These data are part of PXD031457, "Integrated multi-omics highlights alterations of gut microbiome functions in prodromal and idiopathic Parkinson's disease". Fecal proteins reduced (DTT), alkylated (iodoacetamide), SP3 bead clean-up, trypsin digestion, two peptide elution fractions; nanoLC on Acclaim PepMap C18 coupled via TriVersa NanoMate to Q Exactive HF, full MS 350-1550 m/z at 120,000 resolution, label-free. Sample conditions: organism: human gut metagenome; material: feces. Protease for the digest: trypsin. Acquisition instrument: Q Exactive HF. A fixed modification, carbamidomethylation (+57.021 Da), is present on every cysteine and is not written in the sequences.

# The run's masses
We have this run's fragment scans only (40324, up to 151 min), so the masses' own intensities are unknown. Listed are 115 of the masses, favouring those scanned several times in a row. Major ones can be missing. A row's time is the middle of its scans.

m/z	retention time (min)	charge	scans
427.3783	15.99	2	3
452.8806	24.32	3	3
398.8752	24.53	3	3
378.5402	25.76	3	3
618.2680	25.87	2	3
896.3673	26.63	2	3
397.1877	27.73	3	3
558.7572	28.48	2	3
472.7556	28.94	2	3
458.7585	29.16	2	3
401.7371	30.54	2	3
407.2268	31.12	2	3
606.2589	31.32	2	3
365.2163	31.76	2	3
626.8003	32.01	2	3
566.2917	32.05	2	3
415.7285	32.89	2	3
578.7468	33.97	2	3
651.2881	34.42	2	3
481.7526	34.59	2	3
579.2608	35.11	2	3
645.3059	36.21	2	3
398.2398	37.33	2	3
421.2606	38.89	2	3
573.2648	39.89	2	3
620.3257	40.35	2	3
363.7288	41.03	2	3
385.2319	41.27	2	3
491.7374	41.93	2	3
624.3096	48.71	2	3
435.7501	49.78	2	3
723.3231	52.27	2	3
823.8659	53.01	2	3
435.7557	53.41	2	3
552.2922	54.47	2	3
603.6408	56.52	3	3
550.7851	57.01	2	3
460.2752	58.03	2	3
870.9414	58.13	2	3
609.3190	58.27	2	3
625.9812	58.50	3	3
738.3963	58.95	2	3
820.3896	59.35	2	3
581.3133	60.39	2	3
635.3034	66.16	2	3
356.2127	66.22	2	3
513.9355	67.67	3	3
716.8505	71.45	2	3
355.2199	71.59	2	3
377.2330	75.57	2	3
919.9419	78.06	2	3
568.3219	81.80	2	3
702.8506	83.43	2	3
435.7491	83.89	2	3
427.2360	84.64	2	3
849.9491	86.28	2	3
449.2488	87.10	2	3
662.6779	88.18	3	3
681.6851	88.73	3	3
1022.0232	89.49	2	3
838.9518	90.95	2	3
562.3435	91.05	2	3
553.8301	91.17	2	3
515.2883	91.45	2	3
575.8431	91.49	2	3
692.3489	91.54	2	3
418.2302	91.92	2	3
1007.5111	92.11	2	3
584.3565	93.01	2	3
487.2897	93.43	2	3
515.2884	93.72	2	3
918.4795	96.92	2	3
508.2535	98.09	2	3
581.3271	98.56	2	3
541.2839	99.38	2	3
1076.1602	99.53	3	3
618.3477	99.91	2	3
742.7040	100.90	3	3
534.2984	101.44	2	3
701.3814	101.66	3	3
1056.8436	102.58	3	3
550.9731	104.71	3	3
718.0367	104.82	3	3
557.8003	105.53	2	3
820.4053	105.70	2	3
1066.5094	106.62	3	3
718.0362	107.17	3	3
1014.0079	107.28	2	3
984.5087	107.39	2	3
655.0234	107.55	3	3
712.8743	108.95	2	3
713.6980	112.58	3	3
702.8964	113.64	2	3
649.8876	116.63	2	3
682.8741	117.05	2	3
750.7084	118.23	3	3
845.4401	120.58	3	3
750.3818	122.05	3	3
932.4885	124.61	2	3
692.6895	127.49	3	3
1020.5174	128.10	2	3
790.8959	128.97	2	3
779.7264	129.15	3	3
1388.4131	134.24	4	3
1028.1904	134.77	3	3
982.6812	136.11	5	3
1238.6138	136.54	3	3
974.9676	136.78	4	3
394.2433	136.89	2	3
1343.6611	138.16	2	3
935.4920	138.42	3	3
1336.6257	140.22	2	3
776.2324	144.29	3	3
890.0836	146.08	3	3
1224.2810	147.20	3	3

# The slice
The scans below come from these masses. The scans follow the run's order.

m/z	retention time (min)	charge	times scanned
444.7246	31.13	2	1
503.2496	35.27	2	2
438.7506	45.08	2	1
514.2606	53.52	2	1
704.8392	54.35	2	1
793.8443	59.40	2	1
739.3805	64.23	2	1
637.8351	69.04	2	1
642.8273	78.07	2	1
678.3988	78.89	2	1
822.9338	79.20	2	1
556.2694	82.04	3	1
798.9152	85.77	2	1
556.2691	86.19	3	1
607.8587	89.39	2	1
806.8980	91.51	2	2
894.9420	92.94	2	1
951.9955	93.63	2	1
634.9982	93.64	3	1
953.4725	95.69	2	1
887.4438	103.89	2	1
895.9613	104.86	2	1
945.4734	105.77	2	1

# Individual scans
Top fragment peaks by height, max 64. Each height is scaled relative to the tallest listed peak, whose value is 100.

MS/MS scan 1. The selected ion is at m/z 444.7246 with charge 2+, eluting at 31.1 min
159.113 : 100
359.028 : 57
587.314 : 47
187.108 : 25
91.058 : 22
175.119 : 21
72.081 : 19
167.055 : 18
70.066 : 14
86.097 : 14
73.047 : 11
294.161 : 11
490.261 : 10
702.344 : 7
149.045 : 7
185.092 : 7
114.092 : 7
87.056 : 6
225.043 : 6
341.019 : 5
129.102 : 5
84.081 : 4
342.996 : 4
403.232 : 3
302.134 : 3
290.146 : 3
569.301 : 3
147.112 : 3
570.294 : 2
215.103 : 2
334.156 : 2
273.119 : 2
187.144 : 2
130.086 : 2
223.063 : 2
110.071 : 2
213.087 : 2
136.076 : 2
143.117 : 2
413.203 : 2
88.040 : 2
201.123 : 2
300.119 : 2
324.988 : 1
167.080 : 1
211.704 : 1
Sequence: SVDPSLDR
Estimated confidence: 99%
Runners-up: none
Explained peaks: 70.066 (immonium P), 72.081 (immonium V), 86.097 (immonium L/I), 88.040 (immonium D), 159.113 (a2), 167.080 (int. PS-H2O), 175.119 (y1), 185.092 (int. PS), 187.108 (b2), 201.123 (int. SL), 213.087 (int. DP), 215.103 (int. VD), 273.119 (y2-NH3), 290.146 (y2), 294.161 (y5++), 300.119 (int. DPS), 302.134 (b3), 403.232 (y3), 413.203 (int. DPSL), 490.261 (y4), 569.301 (y5-H2O), 570.294 (y5-NH3), 587.314 (y5), 702.344 (y6)

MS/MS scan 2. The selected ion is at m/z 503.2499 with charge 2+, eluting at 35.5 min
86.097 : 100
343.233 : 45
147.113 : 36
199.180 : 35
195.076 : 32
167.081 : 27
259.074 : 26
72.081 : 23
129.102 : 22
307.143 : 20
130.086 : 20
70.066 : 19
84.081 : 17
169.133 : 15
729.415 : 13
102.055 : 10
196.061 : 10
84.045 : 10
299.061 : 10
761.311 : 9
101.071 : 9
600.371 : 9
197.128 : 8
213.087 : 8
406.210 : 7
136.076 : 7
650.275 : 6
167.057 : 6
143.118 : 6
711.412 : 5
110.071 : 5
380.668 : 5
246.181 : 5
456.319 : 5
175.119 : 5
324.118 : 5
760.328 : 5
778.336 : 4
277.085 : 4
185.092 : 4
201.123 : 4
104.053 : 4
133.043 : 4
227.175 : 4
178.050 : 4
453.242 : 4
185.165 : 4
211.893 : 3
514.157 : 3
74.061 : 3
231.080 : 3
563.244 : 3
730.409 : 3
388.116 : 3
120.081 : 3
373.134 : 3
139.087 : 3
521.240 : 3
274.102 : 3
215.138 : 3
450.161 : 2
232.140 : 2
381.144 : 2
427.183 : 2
Sequence: EM[Oxidation]EGSLPVK
Estimated confidence: 99%
Runners-up: none
Explained peaks: 70.066 (immonium P), 72.081 (immonium V), 84.045 (immonium E-H2O), 84.081 (immonium K-NH3), 86.097 (immonium L/I), 102.055 (a1), 104.053 (immonium M), 129.102 (y1-H2O), 130.086 (y1-NH3), 147.113 (y1), 169.133 (int. PV-CO), 197.128 (int. PV), 201.123 (int. SL), 213.087 (b2-CH4SO), 246.181 (y2), 259.074 (b2-H2O), 274.102 (int. EGS), 277.085 (b2), 343.233 (y3), 388.116 (b3-H2O), 456.319 (y4), 600.371 (y6), 729.415 (y7), 730.409 (y7 isotope)

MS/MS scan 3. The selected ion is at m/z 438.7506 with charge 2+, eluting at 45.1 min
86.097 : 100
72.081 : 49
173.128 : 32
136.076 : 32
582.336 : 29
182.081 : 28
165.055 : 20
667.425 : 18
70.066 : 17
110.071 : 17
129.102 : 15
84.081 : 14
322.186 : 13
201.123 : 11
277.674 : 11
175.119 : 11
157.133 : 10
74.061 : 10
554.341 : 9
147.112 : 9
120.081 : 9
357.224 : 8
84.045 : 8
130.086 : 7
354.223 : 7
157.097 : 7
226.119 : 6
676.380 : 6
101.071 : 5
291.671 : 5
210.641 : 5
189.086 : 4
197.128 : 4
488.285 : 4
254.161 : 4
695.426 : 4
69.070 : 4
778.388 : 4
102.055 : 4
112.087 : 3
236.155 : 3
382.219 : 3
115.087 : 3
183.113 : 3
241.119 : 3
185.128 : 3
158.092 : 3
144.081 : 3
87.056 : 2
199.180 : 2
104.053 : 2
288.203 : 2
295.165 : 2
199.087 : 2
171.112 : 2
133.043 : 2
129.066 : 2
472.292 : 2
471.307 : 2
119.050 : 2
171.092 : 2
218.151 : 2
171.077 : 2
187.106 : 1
Sequence: TVRPQIY
Estimated confidence: 95%
Runners-up: none
Explained peaks: 70.066 (immonium P), 72.081 (immonium V), 74.061 (a1), 84.045 (immonium Q-NH3), 86.097 (immonium L/I), 101.071 (immonium Q), 112.087 (immonium R-NH3), 136.076 (immonium Y), 173.128 (a2), 182.081 (y1), 183.113 (b2-H2O), 201.123 (b2), 226.119 (int. PQ), 254.161 (int. RP), 291.671 (b5++), 295.165 (y2), 357.224 (b3), 382.219 (int. RPQ), 554.341 (a5), 582.336 (b5), 667.425 (a6), 676.380 (y5), 695.426 (b6)

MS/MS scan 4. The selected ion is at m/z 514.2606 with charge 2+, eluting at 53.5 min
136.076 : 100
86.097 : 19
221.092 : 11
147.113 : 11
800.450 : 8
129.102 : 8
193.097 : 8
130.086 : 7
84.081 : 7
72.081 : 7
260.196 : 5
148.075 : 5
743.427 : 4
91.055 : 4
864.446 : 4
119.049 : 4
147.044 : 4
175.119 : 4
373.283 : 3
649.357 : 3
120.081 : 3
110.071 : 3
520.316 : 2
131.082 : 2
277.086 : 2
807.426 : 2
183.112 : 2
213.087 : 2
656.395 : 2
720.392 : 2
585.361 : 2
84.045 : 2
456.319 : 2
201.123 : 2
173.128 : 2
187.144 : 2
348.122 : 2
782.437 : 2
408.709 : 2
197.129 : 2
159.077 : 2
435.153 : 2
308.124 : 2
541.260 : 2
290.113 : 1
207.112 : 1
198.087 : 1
Sequence: YGSAEM[Oxidation]LLK
Estimated confidence: 99%
Runners-up: none
Explained peaks: 84.045 (immonium E-H2O), 84.081 (immonium K-NH3), 86.097 (immonium L/I), 129.102 (y1-H2O), 130.086 (y1-NH3), 131.082 (int. SA-CO), 136.076 (immonium Y), 147.113 (y1), 159.077 (int. SA), 193.097 (a2), 221.092 (b2), 260.196 (y2), 277.086 (int. EM[Oxidation]), 290.113 (b3-H2O), 308.124 (b3), 348.122 (int. AEM[Oxidation]), 373.283 (y3), 435.153 (int. SAEM[Oxidation]), 456.319 (y4-CH4SO), 520.316 (y4), 585.361 (y5-CH4SO), 649.357 (y5), 656.395 (y6-CH4SO), 720.392 (y6), 743.427 (y7-CH4SO), 800.450 (y8-CH4SO), 807.426 (y7), 864.446 (y8)

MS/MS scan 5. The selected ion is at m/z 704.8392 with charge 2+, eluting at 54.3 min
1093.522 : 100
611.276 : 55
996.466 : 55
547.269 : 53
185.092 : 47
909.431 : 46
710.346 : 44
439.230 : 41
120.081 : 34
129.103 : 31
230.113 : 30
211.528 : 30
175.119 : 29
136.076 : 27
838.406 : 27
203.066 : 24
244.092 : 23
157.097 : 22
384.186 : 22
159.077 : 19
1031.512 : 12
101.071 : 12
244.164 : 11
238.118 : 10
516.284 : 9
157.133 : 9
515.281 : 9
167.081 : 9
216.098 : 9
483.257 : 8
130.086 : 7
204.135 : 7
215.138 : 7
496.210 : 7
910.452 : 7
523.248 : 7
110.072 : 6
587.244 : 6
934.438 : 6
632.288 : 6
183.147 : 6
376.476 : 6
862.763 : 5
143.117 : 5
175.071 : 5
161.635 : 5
Sequence: unassigned

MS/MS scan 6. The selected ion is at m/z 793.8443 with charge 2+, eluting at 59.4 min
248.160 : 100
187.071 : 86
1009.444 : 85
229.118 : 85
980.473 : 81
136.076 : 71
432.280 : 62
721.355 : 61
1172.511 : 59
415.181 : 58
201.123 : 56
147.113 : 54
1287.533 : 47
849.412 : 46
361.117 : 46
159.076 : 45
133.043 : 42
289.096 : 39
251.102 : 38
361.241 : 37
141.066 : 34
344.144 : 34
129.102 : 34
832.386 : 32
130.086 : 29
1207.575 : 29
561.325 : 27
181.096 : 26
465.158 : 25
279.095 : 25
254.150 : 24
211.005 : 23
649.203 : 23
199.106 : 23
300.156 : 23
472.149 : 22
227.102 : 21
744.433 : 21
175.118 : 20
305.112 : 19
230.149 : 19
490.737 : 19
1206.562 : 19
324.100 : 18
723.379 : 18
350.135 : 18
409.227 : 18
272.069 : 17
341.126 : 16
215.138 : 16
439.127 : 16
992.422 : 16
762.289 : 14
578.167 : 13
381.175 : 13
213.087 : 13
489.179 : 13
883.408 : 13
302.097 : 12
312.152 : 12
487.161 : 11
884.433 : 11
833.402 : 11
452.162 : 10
Sequence: ADIDYCQCEALTK
Estimated confidence: 99%
Runners-up: none
Explained peaks: 129.102 (y1-H2O), 130.086 (y1-NH3), 133.043 (immonium C(cam)), 136.076 (immonium Y), 147.113 (y1), 159.076 (a2), 187.071 (b2), 201.123 (int. DI-CO), 215.138 (int. LT), 229.118 (int. DI), 230.149 (y2-H2O), 248.160 (y2), 251.102 (int. DY-CO), 279.095 (int. DY), 289.096 (int. CQ), 300.156 (b3), 324.100 (int. YC), 344.144 (int. DID), 361.117 (int. CEA), 361.241 (y3), 415.181 (b4), 432.280 (y4), 439.127 (int. DYC), 452.162 (int. YCQ), 489.179 (int. QCEA), 561.325 (y5), 578.167 (int. CQCE), 721.355 (y6), 832.386 (y7-NH3), 833.402 (y7-NH3 isotope), 849.412 (y7), 992.422 (y8-NH3), 1009.444 (y8), 1172.511 (y9), 1287.533 (y10)

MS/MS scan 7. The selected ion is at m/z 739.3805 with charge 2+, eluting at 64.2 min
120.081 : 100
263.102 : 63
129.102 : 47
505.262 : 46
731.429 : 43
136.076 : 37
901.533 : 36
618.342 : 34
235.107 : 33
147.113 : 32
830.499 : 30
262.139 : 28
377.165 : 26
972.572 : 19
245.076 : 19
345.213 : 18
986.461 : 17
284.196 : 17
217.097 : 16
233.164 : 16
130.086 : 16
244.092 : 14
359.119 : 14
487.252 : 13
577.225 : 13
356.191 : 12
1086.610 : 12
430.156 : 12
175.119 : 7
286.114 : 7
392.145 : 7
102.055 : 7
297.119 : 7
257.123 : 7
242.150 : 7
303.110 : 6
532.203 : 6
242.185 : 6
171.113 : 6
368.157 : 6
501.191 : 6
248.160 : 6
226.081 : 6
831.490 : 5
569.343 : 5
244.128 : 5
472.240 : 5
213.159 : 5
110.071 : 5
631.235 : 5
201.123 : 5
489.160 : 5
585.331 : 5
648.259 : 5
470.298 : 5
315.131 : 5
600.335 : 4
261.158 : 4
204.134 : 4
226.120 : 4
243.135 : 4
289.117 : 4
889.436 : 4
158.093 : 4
Sequence: FDENAAVIIKDDK
Estimated confidence: 99%
Runners-up: none
Explained peaks: 102.055 (immonium E), 120.081 (immonium F), 129.102 (y1-H2O), 130.086 (y1-NH3), 147.113 (y1), 171.113 (int. AV), 213.159 (int. VI), 226.081 (int. EN-H2O), 235.107 (a2), 242.150 (int. AAV), 242.185 (int. IK), 244.092 (int. EN), 244.128 (y2-H2O), 245.076 (int. DE), 257.123 (int. NAA), 262.139 (y2), 263.102 (b2), 284.196 (int. AVI), 297.119 (int. ENA-H2O), 315.131 (int. ENA), 356.191 (int. NAAV), 359.119 (int. DEN), 377.165 (y3), 392.145 (b3), 430.156 (int. DENA), 470.298 (int. IIKD), 472.240 (int. IKDD), 487.252 (y4-H2O), 489.160 (b4-NH3), 505.262 (y4), 577.225 (b5), 600.335 (y5-H2O), 618.342 (y5), 631.235 (b6-NH3), 648.259 (b6), 731.429 (y6), 830.499 (y7), 831.490 (y7 isotope), 901.533 (y8), 972.572 (y9), 1086.610 (y10)

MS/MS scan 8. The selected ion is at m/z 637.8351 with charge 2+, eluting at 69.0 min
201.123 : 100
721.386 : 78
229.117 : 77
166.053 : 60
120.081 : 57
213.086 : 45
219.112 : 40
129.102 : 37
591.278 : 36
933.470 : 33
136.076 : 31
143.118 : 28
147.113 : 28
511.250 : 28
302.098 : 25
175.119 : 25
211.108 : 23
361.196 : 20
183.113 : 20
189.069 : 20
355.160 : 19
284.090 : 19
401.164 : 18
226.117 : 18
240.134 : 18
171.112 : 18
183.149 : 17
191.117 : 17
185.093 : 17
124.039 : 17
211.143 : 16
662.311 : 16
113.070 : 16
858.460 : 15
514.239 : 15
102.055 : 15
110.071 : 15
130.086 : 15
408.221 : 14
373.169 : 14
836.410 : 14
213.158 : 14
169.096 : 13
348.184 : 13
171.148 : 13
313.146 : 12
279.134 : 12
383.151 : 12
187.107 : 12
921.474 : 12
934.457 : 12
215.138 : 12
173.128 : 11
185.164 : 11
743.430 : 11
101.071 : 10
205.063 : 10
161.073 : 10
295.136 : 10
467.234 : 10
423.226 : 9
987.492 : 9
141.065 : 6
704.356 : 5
Sequence: EVLPDPLYNSK
Estimated confidence: 99%
Runners-up: none
Explained peaks: 102.055 (a1), 129.102 (y1-H2O), 130.086 (y1-NH3), 136.076 (immonium Y), 147.113 (y1), 201.123 (a2), 211.108 (b2-H2O), 229.117 (b2), 348.184 (y3), 361.196 (y6++), 423.226 (int. LPDP), 467.234 (y8++), 511.250 (y4), 704.356 (y6-NH3), 721.386 (y6), 836.410 (y7), 933.470 (y8)

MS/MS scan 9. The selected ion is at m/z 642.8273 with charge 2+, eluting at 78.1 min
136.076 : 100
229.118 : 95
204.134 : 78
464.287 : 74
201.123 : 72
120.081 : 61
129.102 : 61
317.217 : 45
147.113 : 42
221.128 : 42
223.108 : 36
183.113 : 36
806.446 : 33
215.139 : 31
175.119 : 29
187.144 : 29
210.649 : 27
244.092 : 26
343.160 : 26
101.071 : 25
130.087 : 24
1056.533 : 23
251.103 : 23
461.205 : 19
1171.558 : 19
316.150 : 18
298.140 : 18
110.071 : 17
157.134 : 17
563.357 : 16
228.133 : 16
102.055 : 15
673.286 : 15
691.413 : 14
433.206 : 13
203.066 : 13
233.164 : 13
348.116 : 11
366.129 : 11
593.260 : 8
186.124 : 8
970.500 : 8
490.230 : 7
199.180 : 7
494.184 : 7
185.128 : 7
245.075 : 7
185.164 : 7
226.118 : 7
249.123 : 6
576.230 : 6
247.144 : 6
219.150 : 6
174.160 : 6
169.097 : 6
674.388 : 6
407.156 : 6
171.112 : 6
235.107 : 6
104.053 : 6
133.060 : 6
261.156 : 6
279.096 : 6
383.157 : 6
Sequence: IDSYDQVFLGK
Estimated confidence: 99%
Runners-up: none
Explained peaks: 101.071 (immonium Q), 120.081 (immonium F), 129.102 (y1-H2O), 130.087 (y1-NH3), 136.076 (immonium Y), 147.113 (y1), 171.112 (int. LG), 186.124 (y2-H2O), 201.123 (a2), 203.066 (int. DS), 204.134 (y2), 219.150 (int. VF-CO), 223.108 (int. SY-CO), 228.133 (int. QV), 229.118 (b2), 233.164 (int. FL-CO), 244.092 (int. DQ), 247.144 (int. VF), 251.103 (int. SY), 261.156 (int. FL), 279.096 (int. YD), 298.140 (b3-H2O), 316.150 (b3), 317.217 (y3), 343.160 (int. DQV), 348.116 (int. DSY-H2O), 366.129 (int. DSY), 407.156 (int. YDQ), 461.205 (b4-H2O), 464.287 (y4), 490.230 (int. DQVF), 494.184 (int. SYDQ), 563.357 (y5), 576.230 (b5-H2O), 674.388 (y6-NH3), 691.413 (y6), 806.446 (y7), 1056.533 (y9), 1171.558 (y10)

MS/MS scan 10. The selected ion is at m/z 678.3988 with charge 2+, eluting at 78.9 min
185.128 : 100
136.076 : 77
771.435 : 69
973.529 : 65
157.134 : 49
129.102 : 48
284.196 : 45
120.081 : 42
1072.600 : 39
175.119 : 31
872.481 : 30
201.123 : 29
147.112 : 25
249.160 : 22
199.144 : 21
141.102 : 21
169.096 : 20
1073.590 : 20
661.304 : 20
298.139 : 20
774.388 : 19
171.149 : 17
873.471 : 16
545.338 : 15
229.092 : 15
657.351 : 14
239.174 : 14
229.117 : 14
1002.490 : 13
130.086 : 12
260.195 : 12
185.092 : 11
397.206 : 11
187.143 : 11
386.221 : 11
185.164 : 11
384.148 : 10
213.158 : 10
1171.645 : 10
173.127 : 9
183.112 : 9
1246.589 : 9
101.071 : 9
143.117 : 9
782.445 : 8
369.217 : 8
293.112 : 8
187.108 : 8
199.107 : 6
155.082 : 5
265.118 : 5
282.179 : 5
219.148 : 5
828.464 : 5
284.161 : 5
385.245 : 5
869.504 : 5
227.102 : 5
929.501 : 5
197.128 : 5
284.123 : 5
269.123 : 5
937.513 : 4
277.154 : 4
Sequence: ALVVTTPEVSAIR
Estimated confidence: 98%
Runners-up: none
Explained peaks: 157.134 (a2), 175.119 (y1), 185.128 (b2), 284.196 (b3), 386.221 (y7++), 545.338 (y5), 657.351 (y6-NH3), 771.435 (y7), 872.481 (y8), 873.471 (y8 isotope), 973.529 (y9), 1072.600 (y10), 1073.590 (y10 isotope)

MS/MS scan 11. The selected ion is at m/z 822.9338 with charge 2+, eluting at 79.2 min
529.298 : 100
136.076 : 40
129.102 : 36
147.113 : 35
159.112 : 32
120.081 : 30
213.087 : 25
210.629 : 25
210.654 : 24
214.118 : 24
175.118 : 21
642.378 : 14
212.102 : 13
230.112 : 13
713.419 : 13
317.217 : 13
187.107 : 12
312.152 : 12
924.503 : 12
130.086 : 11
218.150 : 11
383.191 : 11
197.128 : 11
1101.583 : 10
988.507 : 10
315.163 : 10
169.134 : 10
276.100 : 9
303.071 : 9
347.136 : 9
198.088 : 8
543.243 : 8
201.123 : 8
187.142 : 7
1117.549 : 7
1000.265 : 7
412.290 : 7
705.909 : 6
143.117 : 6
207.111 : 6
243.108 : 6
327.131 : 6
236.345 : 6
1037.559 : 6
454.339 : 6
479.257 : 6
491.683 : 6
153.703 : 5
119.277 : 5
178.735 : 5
Sequence: VNTQTIM[Oxidation]QALPDVAK
Estimated confidence: 99%
Runners-up: none
Explained peaks: 129.102 (y1-H2O), 130.086 (y1-NH3), 147.113 (y1), 201.123 (y2-NH3), 214.118 (b2), 218.150 (y2), 312.152 (int. PDV), 315.163 (b3), 317.217 (y3), 347.136 (int. M[Oxidation]QA), 383.191 (int. PDVA), 529.298 (y5), 642.378 (y6), 713.419 (y7), 924.503 (y9-CH4SO), 988.507 (y9), 1101.583 (y10)

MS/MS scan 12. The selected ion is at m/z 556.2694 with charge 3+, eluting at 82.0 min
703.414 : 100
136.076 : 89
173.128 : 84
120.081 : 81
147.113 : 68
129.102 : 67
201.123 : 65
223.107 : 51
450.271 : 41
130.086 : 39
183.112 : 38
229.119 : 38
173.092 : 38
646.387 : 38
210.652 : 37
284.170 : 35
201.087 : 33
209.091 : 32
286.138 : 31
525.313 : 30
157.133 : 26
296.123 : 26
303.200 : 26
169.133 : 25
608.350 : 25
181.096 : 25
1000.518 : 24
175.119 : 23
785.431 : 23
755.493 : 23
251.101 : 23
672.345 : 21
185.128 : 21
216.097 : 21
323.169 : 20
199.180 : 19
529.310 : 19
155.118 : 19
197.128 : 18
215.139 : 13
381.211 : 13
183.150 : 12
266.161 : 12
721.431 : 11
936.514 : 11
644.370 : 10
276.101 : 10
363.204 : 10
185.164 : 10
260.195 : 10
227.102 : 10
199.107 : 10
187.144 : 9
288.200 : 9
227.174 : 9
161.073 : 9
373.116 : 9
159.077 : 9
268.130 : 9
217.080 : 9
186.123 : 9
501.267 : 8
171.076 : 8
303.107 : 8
Sequence: LDGMSYSQLM[Oxidation]GALHK
Estimated confidence: 99%
Runners-up: none
Explained peaks: 129.102 (y1-H2O), 130.086 (y1-NH3), 136.076 (immonium Y), 147.113 (y1), 201.123 (a2), 229.119 (b2), 266.161 (y2-H2O), 268.130 (b3-H2O), 276.101 (int. GMS), 284.170 (y2), 286.138 (b3), 525.313 (y5), 608.350 (y6-CH4SO), 672.345 (y6), 721.431 (y7-CH4SO), 785.431 (y7), 936.514 (y9-CH4SO), 1000.518 (y9)

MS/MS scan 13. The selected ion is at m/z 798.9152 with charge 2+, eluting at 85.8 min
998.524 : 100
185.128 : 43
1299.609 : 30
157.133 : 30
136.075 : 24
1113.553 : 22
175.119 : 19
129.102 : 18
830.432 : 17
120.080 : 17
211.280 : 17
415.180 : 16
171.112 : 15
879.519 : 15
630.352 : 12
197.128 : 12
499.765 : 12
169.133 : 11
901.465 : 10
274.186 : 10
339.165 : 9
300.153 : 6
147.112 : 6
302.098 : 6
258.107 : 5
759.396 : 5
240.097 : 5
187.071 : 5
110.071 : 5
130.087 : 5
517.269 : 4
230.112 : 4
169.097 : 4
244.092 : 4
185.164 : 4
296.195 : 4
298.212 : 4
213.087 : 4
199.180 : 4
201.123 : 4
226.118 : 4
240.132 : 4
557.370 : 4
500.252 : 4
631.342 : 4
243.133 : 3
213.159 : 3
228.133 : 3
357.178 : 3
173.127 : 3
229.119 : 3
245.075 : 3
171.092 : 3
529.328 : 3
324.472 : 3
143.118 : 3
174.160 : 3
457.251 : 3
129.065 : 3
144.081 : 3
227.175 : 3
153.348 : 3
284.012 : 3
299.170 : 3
Sequence: ALLGEDPAAEINEVR
Estimated confidence: 99%
Runners-up: none
Explained peaks: 143.118 (int. LG-CO), 157.133 (a2), 169.097 (int. PA), 171.112 (int. LG), 175.119 (y1), 185.128 (b2), 187.071 (int. GE), 199.180 (int. LL-CO), 201.123 (int. EV-CO), 213.087 (int. DP), 227.175 (int. LL), 228.133 (int. IN), 229.119 (int. EV), 240.132 (int. PAA), 243.133 (int. EI), 244.092 (int. NE), 245.075 (int. ED), 274.186 (y2), 298.212 (b3), 300.153 (int. LGE), 302.098 (int. GED), 339.165 (int. EIN-H2O), 357.178 (int. EIN), 415.180 (int. LGED), 499.765 (y9++), 500.252 (y4-NH3), 517.269 (y4), 630.352 (y5), 759.396 (y6), 830.432 (y7), 901.465 (y8), 998.524 (y9), 1113.553 (y10), 1299.609 (y12)

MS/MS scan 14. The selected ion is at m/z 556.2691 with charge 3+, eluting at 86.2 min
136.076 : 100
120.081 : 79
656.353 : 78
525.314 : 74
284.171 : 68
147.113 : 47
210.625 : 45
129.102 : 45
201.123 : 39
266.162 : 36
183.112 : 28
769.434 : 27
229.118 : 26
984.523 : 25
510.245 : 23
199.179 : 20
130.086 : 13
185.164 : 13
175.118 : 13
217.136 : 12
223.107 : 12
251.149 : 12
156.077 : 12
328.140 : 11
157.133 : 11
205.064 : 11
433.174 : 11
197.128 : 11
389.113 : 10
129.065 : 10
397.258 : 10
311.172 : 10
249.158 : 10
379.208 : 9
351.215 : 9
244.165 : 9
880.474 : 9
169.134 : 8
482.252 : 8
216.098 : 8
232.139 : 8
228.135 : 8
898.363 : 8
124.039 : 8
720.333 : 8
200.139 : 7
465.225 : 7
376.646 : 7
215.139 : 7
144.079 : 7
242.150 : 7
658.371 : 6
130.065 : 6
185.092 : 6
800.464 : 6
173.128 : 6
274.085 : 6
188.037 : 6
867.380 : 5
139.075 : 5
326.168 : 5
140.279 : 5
Same precursor as scan 12, but 4 min later. A modification may sit on another residue here, which would move the fragments between the two sites. Recurring here: scan 12's b2, y1, y2 and y5.
Sequence: LDGM[Oxidation]SYSQLMGALHK
Estimated confidence: 99%
Runners-up: none
Explained peaks: 129.065 (int. GA), 129.102 (y1-H2O), 130.086 (y1-NH3), 136.076 (immonium Y), 147.113 (y1), 201.123 (a2), 205.064 (int. GM[Oxidation]), 216.098 (int. SQ), 229.118 (b2), 242.150 (int. QL), 251.149 (int. LH), 266.162 (y2-H2O), 284.171 (y2), 379.208 (int. GALH), 397.258 (y3), 433.174 (b4), 525.314 (y5), 656.353 (y6), 769.434 (y7), 880.474 (y8-NH3), 898.363 (b8), 984.523 (y9)

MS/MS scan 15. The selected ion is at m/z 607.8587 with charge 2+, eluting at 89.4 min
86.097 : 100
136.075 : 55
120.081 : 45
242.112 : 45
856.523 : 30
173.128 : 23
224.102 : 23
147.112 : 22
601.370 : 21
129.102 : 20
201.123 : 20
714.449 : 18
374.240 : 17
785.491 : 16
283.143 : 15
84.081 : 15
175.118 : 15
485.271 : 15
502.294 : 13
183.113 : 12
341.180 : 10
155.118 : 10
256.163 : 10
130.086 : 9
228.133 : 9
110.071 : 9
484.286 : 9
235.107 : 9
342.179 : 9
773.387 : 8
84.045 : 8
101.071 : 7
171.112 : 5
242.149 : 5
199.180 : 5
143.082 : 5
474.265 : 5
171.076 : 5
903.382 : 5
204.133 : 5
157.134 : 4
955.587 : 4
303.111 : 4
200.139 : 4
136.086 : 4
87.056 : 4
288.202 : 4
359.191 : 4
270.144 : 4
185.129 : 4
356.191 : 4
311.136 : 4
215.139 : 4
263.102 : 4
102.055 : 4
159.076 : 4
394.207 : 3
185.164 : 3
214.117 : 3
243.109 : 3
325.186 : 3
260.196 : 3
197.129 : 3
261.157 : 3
Sequence: ASTVAALVQNLK
Estimated confidence: 99%
Runners-up: none
Explained peaks: 84.045 (immonium Q-NH3), 84.081 (immonium K-NH3), 86.097 (immonium L/I), 87.056 (immonium N), 101.071 (immonium Q), 129.102 (y1-H2O), 130.086 (y1-NH3), 143.082 (int. AA), 147.112 (y1), 157.134 (int. AL-CO), 159.076 (b2), 171.112 (int. VA), 173.128 (int. TV-CO), 183.113 (int. TV-H2O), 185.129 (int. AL), 200.139 (int. VQ-CO), 201.123 (int. TV), 228.133 (int. VQ), 242.112 (b3-H2O), 242.149 (int. VAA), 243.109 (int. QN), 256.163 (int. AAL), 260.196 (y2), 341.180 (b4-H2O), 342.179 (int. VQN), 356.191 (int. QNL), 359.191 (b4), 374.240 (y3), 484.286 (y4-H2O), 485.271 (y4-NH3), 502.294 (y4), 601.370 (y5), 714.449 (y6), 785.491 (y7), 856.523 (y8), 955.587 (y9)

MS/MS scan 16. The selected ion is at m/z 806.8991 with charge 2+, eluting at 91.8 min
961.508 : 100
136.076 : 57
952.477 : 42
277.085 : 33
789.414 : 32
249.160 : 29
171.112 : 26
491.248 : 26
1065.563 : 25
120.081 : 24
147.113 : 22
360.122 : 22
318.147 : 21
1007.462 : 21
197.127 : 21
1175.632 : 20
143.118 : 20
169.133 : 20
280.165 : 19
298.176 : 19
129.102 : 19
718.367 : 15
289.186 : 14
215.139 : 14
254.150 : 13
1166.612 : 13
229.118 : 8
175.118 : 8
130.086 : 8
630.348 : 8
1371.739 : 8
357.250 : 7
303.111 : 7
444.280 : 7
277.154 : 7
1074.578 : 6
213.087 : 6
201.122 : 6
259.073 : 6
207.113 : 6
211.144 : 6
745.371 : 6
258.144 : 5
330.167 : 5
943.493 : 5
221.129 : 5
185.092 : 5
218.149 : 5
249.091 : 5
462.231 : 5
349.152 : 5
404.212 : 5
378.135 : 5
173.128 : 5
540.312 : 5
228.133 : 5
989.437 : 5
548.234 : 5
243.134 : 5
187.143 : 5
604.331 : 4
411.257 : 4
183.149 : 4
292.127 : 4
Sequence: GIM[Oxidation]ETIYANISDAAK
Estimated confidence: 99%
Runners-up: none
Explained peaks: 129.102 (y1-H2O), 130.086 (y1-NH3), 136.076 (immonium Y), 143.118 (a2), 147.113 (y1), 171.112 (b2), 201.122 (y2-NH3), 218.149 (y2), 254.150 (b3-CH4SO), 289.186 (y3), 318.147 (b3), 349.152 (int. YAN), 360.122 (int. M[Oxidation]ET-H2O), 378.135 (int. M[Oxidation]ET), 404.212 (y4), 462.231 (int. IYAN), 491.248 (y5), 548.234 (b5), 604.331 (y6), 718.367 (y7), 789.414 (y8), 952.477 (y9), 1065.563 (y10), 1166.612 (y11)

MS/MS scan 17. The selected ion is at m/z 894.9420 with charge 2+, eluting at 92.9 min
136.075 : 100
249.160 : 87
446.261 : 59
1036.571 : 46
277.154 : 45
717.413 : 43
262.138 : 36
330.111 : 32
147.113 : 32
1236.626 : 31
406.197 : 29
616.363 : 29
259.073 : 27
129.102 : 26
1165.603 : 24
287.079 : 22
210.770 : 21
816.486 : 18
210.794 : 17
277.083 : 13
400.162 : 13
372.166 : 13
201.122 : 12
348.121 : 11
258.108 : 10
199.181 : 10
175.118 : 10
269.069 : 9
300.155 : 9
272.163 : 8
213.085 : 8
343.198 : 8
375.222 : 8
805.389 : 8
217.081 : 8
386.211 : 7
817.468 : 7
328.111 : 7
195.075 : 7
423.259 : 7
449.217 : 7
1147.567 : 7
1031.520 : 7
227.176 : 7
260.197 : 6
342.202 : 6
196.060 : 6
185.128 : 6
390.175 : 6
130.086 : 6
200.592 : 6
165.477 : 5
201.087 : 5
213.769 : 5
Sequence: YLEM[Oxidation]AEGYVTGIALDK
Estimated confidence: 99%
Runners-up: none
Explained peaks: 129.102 (y1-H2O), 130.086 (y1-NH3), 136.075 (immonium Y), 147.113 (y1), 185.128 (int. IA), 201.087 (int. AE), 201.122 (int. VT), 249.160 (a2), 258.108 (int. AEG), 259.073 (int. EM[Oxidation]-H2O), 262.138 (y2), 272.163 (int. TGI), 277.083 (int. EM[Oxidation]), 277.154 (b2), 300.155 (int. ALD), 330.111 (int. EM[Oxidation]A-H2O), 343.198 (int. TGIA), 348.121 (int. EM[Oxidation]A), 375.222 (y3), 390.175 (int. LEM[Oxidation]), 406.197 (b3), 446.261 (y4), 616.363 (y6), 717.413 (y7), 816.486 (y8), 1036.571 (y10), 1165.603 (y11), 1236.626 (y12)

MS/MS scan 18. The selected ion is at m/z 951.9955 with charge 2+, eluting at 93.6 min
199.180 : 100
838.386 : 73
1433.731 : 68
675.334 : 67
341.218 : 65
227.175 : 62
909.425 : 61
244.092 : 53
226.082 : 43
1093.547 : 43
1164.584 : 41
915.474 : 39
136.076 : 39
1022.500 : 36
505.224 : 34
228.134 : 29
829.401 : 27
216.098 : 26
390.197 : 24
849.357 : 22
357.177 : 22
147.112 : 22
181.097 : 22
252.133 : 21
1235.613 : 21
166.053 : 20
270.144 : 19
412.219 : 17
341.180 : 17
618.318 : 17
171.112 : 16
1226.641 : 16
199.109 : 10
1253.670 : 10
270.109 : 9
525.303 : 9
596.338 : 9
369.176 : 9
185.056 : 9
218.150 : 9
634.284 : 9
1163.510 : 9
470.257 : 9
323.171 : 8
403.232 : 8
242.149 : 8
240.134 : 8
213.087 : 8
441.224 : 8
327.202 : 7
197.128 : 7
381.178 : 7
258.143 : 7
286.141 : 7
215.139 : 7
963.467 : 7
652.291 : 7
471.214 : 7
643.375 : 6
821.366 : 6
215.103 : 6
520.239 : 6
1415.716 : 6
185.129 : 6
Sequence: IINEPTAAALAYGLDNEK
Estimated confidence: 99%
Runners-up: none
Explained peaks: 136.076 (immonium Y), 147.112 (y1), 171.112 (int. GL), 181.097 (int. PT-H2O), 185.129 (int. AL), 199.109 (int. PT), 199.180 (a2), 216.098 (int. NE-CO), 226.082 (int. NE-H2O), 227.175 (b2), 228.134 (int. IN), 244.092 (int. NE), 252.133 (int. PTA-H2O), 258.143 (y2-H2O), 270.144 (int. PTA), 286.141 (int. GLD), 327.202 (int. AAAL), 341.180 (int. PTAA), 341.218 (b3), 357.177 (int. INE), 390.197 (y3), 412.219 (int. PTAAA), 470.257 (b4), 505.224 (y4), 525.303 (int. PTAAAL), 618.318 (y5), 675.334 (y6), 821.366 (y7-NH3), 838.386 (y7), 909.425 (y8), 1022.500 (y9), 1093.547 (y10), 1164.584 (y11), 1235.613 (y12), 1415.716 (y14-H2O), 1433.731 (y14)

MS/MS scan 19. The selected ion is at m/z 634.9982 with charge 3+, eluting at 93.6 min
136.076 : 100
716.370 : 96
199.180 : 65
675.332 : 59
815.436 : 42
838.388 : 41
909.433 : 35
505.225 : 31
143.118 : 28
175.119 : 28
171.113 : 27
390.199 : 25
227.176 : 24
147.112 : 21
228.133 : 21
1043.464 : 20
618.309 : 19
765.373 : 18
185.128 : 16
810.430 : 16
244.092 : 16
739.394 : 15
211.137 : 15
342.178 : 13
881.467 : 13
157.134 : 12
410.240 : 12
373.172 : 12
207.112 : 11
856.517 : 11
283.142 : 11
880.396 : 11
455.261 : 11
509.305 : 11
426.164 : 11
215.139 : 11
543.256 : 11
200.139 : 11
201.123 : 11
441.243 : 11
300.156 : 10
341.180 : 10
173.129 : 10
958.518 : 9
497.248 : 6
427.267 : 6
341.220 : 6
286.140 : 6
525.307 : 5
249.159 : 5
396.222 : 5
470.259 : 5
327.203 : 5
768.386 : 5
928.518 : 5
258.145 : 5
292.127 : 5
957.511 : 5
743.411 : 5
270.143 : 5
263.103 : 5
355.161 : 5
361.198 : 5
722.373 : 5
The same neutral mass as scan 18, at another charge and at about the same time. The peaks in common include scan 18's b4, y1, y3, y4, y5, y6, y7 and y8.
Sequence: IINEPTAAALAYGLDNEK
Estimated confidence: 99%
Runners-up: none
Explained peaks: 136.076 (immonium Y), 143.118 (int. GL-CO), 147.112 (y1), 157.134 (int. AL-CO), 171.113 (int. GL), 185.128 (int. AL), 199.180 (a2), 200.139 (int. IN-CO), 227.176 (b2), 228.133 (int. IN), 244.092 (int. NE), 258.145 (y2-H2O), 270.143 (int. PTA), 286.140 (int. GLD), 292.127 (int. AYG), 327.203 (int. AAAL), 341.180 (int. PTAA), 341.220 (b3), 373.172 (y3-NH3), 390.199 (y3), 470.259 (b4), 505.225 (y4), 525.307 (int. PTAAAL), 618.309 (y5), 675.332 (y6), 722.373 (b7-NH3), 739.394 (b7), 810.430 (b8), 838.388 (y7), 881.467 (b9), 909.433 (y8)

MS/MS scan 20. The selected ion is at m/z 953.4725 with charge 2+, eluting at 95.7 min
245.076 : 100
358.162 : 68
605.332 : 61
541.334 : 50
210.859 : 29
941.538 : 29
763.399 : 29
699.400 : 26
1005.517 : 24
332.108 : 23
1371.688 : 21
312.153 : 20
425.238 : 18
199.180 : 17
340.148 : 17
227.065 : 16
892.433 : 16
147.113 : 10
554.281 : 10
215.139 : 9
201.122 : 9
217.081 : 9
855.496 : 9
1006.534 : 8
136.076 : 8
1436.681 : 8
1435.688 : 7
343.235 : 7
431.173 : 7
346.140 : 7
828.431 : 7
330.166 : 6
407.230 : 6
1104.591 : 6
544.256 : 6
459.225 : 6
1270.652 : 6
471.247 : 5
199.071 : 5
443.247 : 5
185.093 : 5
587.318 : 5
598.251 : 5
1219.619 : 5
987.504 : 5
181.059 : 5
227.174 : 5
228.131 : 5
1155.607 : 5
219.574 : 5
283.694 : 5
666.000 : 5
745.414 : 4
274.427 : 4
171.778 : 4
Sequence: EDLITDDVLEGTPTM[Oxidation]LK
Estimated confidence: 99%
Runners-up: none
Explained peaks: 147.113 (y1), 199.180 (int. LI-CO), 215.139 (int. IT), 217.081 (a2), 227.065 (b2-H2O), 227.174 (int. LI), 245.076 (b2), 330.166 (a3), 332.108 (int. TDD), 340.148 (b3-H2O), 343.235 (y3-CH4SO), 346.140 (int. PTM[Oxidation]), 358.162 (b3), 407.230 (y3), 431.173 (int. TDDV), 443.247 (a4), 459.225 (int. PTM[Oxidation]L), 471.247 (b4), 541.334 (y5-CH4SO), 554.281 (b5-H2O), 587.318 (y5-H2O), 605.332 (y5), 699.400 (y7-CH4SO), 763.399 (y7), 892.433 (y8), 941.538 (y9-CH4SO), 987.504 (y9-H2O), 1005.517 (y9), 1006.534 (y9 isotope), 1104.591 (y10), 1155.607 (y11-CH4SO), 1219.619 (y11), 1270.652 (y12-CH4SO), 1371.688 (y13-CH4SO), 1435.688 (y13), 1436.681 (y13 isotope)

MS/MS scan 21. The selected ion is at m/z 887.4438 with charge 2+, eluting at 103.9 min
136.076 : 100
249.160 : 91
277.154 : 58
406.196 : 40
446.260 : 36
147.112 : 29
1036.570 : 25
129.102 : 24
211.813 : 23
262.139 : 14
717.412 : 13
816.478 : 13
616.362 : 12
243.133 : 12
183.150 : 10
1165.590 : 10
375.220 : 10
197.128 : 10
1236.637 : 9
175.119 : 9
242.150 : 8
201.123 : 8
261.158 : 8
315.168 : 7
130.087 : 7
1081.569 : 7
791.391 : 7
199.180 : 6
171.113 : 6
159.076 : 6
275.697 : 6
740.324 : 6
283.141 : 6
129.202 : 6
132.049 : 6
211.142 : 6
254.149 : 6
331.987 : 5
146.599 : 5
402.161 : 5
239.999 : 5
Sequence: YLEMAEGYVTGIALDK via the M+1 peak
Estimated confidence: 99%
Runners-up: none
Explained peaks: 129.102 (y1-H2O), 130.087 (y1-NH3), 136.076 (immonium Y), 147.112 (y1), 159.076 (int. TG), 171.113 (int. GI), 201.123 (int. VT), 242.150 (int. GIA), 243.133 (int. LE), 249.160 (a2), 262.139 (y2), 277.154 (b2), 375.220 (y3), 406.196 (b3), 446.260 (y4), 616.362 (y6), 717.412 (y7), 816.478 (y8), 1036.570 (y10), 1236.637 (y12)

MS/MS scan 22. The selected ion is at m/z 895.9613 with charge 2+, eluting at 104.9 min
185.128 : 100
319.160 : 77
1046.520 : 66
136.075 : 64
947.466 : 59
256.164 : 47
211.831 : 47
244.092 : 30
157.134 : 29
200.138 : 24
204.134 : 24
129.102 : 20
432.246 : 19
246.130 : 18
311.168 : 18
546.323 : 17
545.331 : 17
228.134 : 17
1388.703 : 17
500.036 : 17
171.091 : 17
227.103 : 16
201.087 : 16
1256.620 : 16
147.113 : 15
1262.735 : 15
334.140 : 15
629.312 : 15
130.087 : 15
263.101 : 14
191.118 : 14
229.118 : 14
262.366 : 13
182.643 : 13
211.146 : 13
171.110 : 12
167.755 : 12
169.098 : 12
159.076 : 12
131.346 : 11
Sequence: LAAFDQVVTADDLIDGK
Estimated confidence: 99%
Runners-up: none
Explained peaks: 129.102 (y1-H2O), 130.087 (y1-NH3), 147.113 (y1), 157.134 (a2), 185.128 (b2), 200.138 (int. QV-CO), 204.134 (y2), 228.134 (int. QV), 229.118 (int. DL), 244.092 (int. DQ), 256.164 (b3), 263.101 (int. FD), 319.160 (y3), 334.140 (int. AFD), 432.246 (y4), 545.331 (y5), 947.466 (y9), 1046.520 (y10), 1256.620 (y12-NH3), 1388.703 (y13)

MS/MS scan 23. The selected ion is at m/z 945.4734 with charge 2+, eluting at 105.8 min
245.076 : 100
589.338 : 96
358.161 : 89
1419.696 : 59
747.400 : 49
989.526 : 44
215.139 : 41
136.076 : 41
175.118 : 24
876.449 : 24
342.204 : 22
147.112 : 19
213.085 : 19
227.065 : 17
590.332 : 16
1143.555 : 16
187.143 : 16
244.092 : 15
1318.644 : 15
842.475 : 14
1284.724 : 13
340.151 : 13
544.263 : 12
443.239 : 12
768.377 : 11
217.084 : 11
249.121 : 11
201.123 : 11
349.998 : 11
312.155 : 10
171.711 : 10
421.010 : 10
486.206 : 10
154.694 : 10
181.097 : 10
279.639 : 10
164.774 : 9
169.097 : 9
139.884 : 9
Compared with scan 20, the neutral mass is about 16.00 Da lighter. The peaks in common include scan 20's b2, b3 and y1. Moved by the same mass: that scan's y5 to 589.338, y7 to 747.400, y8 to 876.449, y9 to 989.526, y13 to 1419.696.
Sequence: EDLITDDVLEGTPTMLK
Estimated confidence: 99%
Runners-up: none
Explained peaks: 147.112 (y1), 187.143 (int. IT-CO), 215.139 (int. IT), 217.084 (a2), 227.065 (b2-H2O), 245.076 (b2), 340.151 (b3-H2O), 342.204 (int. DLI), 358.161 (b3), 589.338 (y5), 590.332 (y5 isotope), 747.400 (y7), 876.449 (y8), 989.526 (y9), 1143.555 (b10), 1318.644 (y12), 1419.696 (y13)

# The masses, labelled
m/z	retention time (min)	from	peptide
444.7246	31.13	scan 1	SVDPSLDR
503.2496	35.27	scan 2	EM[Oxidation]EGSLPVK
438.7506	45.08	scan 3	TVRPQIY
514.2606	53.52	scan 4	YGSAEM[Oxidation]LLK
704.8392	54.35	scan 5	not assigned
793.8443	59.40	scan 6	ADIDYCQCEALTK
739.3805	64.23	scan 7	FDENAAVIIKDDK
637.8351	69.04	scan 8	EVLPDPLYNSK
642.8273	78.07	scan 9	IDSYDQVFLGK
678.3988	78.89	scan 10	ALVVTTPEVSAIR
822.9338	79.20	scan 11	VNTQTIM[Oxidation]QALPDVAK
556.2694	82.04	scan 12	LDGMSYSQLM[Oxidation]GALHK
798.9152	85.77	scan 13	ALLGEDPAAEINEVR
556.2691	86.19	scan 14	LDGM[Oxidation]SYSQLMGALHK
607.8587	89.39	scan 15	ASTVAALVQNLK
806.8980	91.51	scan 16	GIM[Oxidation]ETIYANISDAAK
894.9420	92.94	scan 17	YLEM[Oxidation]AEGYVTGIALDK
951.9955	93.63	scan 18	IINEPTAAALAYGLDNEK
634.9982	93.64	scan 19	IINEPTAAALAYGLDNEK
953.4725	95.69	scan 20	EDLITDDVLEGTPTM[Oxidation]LK
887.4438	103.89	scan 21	YLEMAEGYVTGIALDK via the M+1 peak
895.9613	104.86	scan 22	LAAFDQVVTADDLIDGK
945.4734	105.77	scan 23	EDLITDDVLEGTPTMLK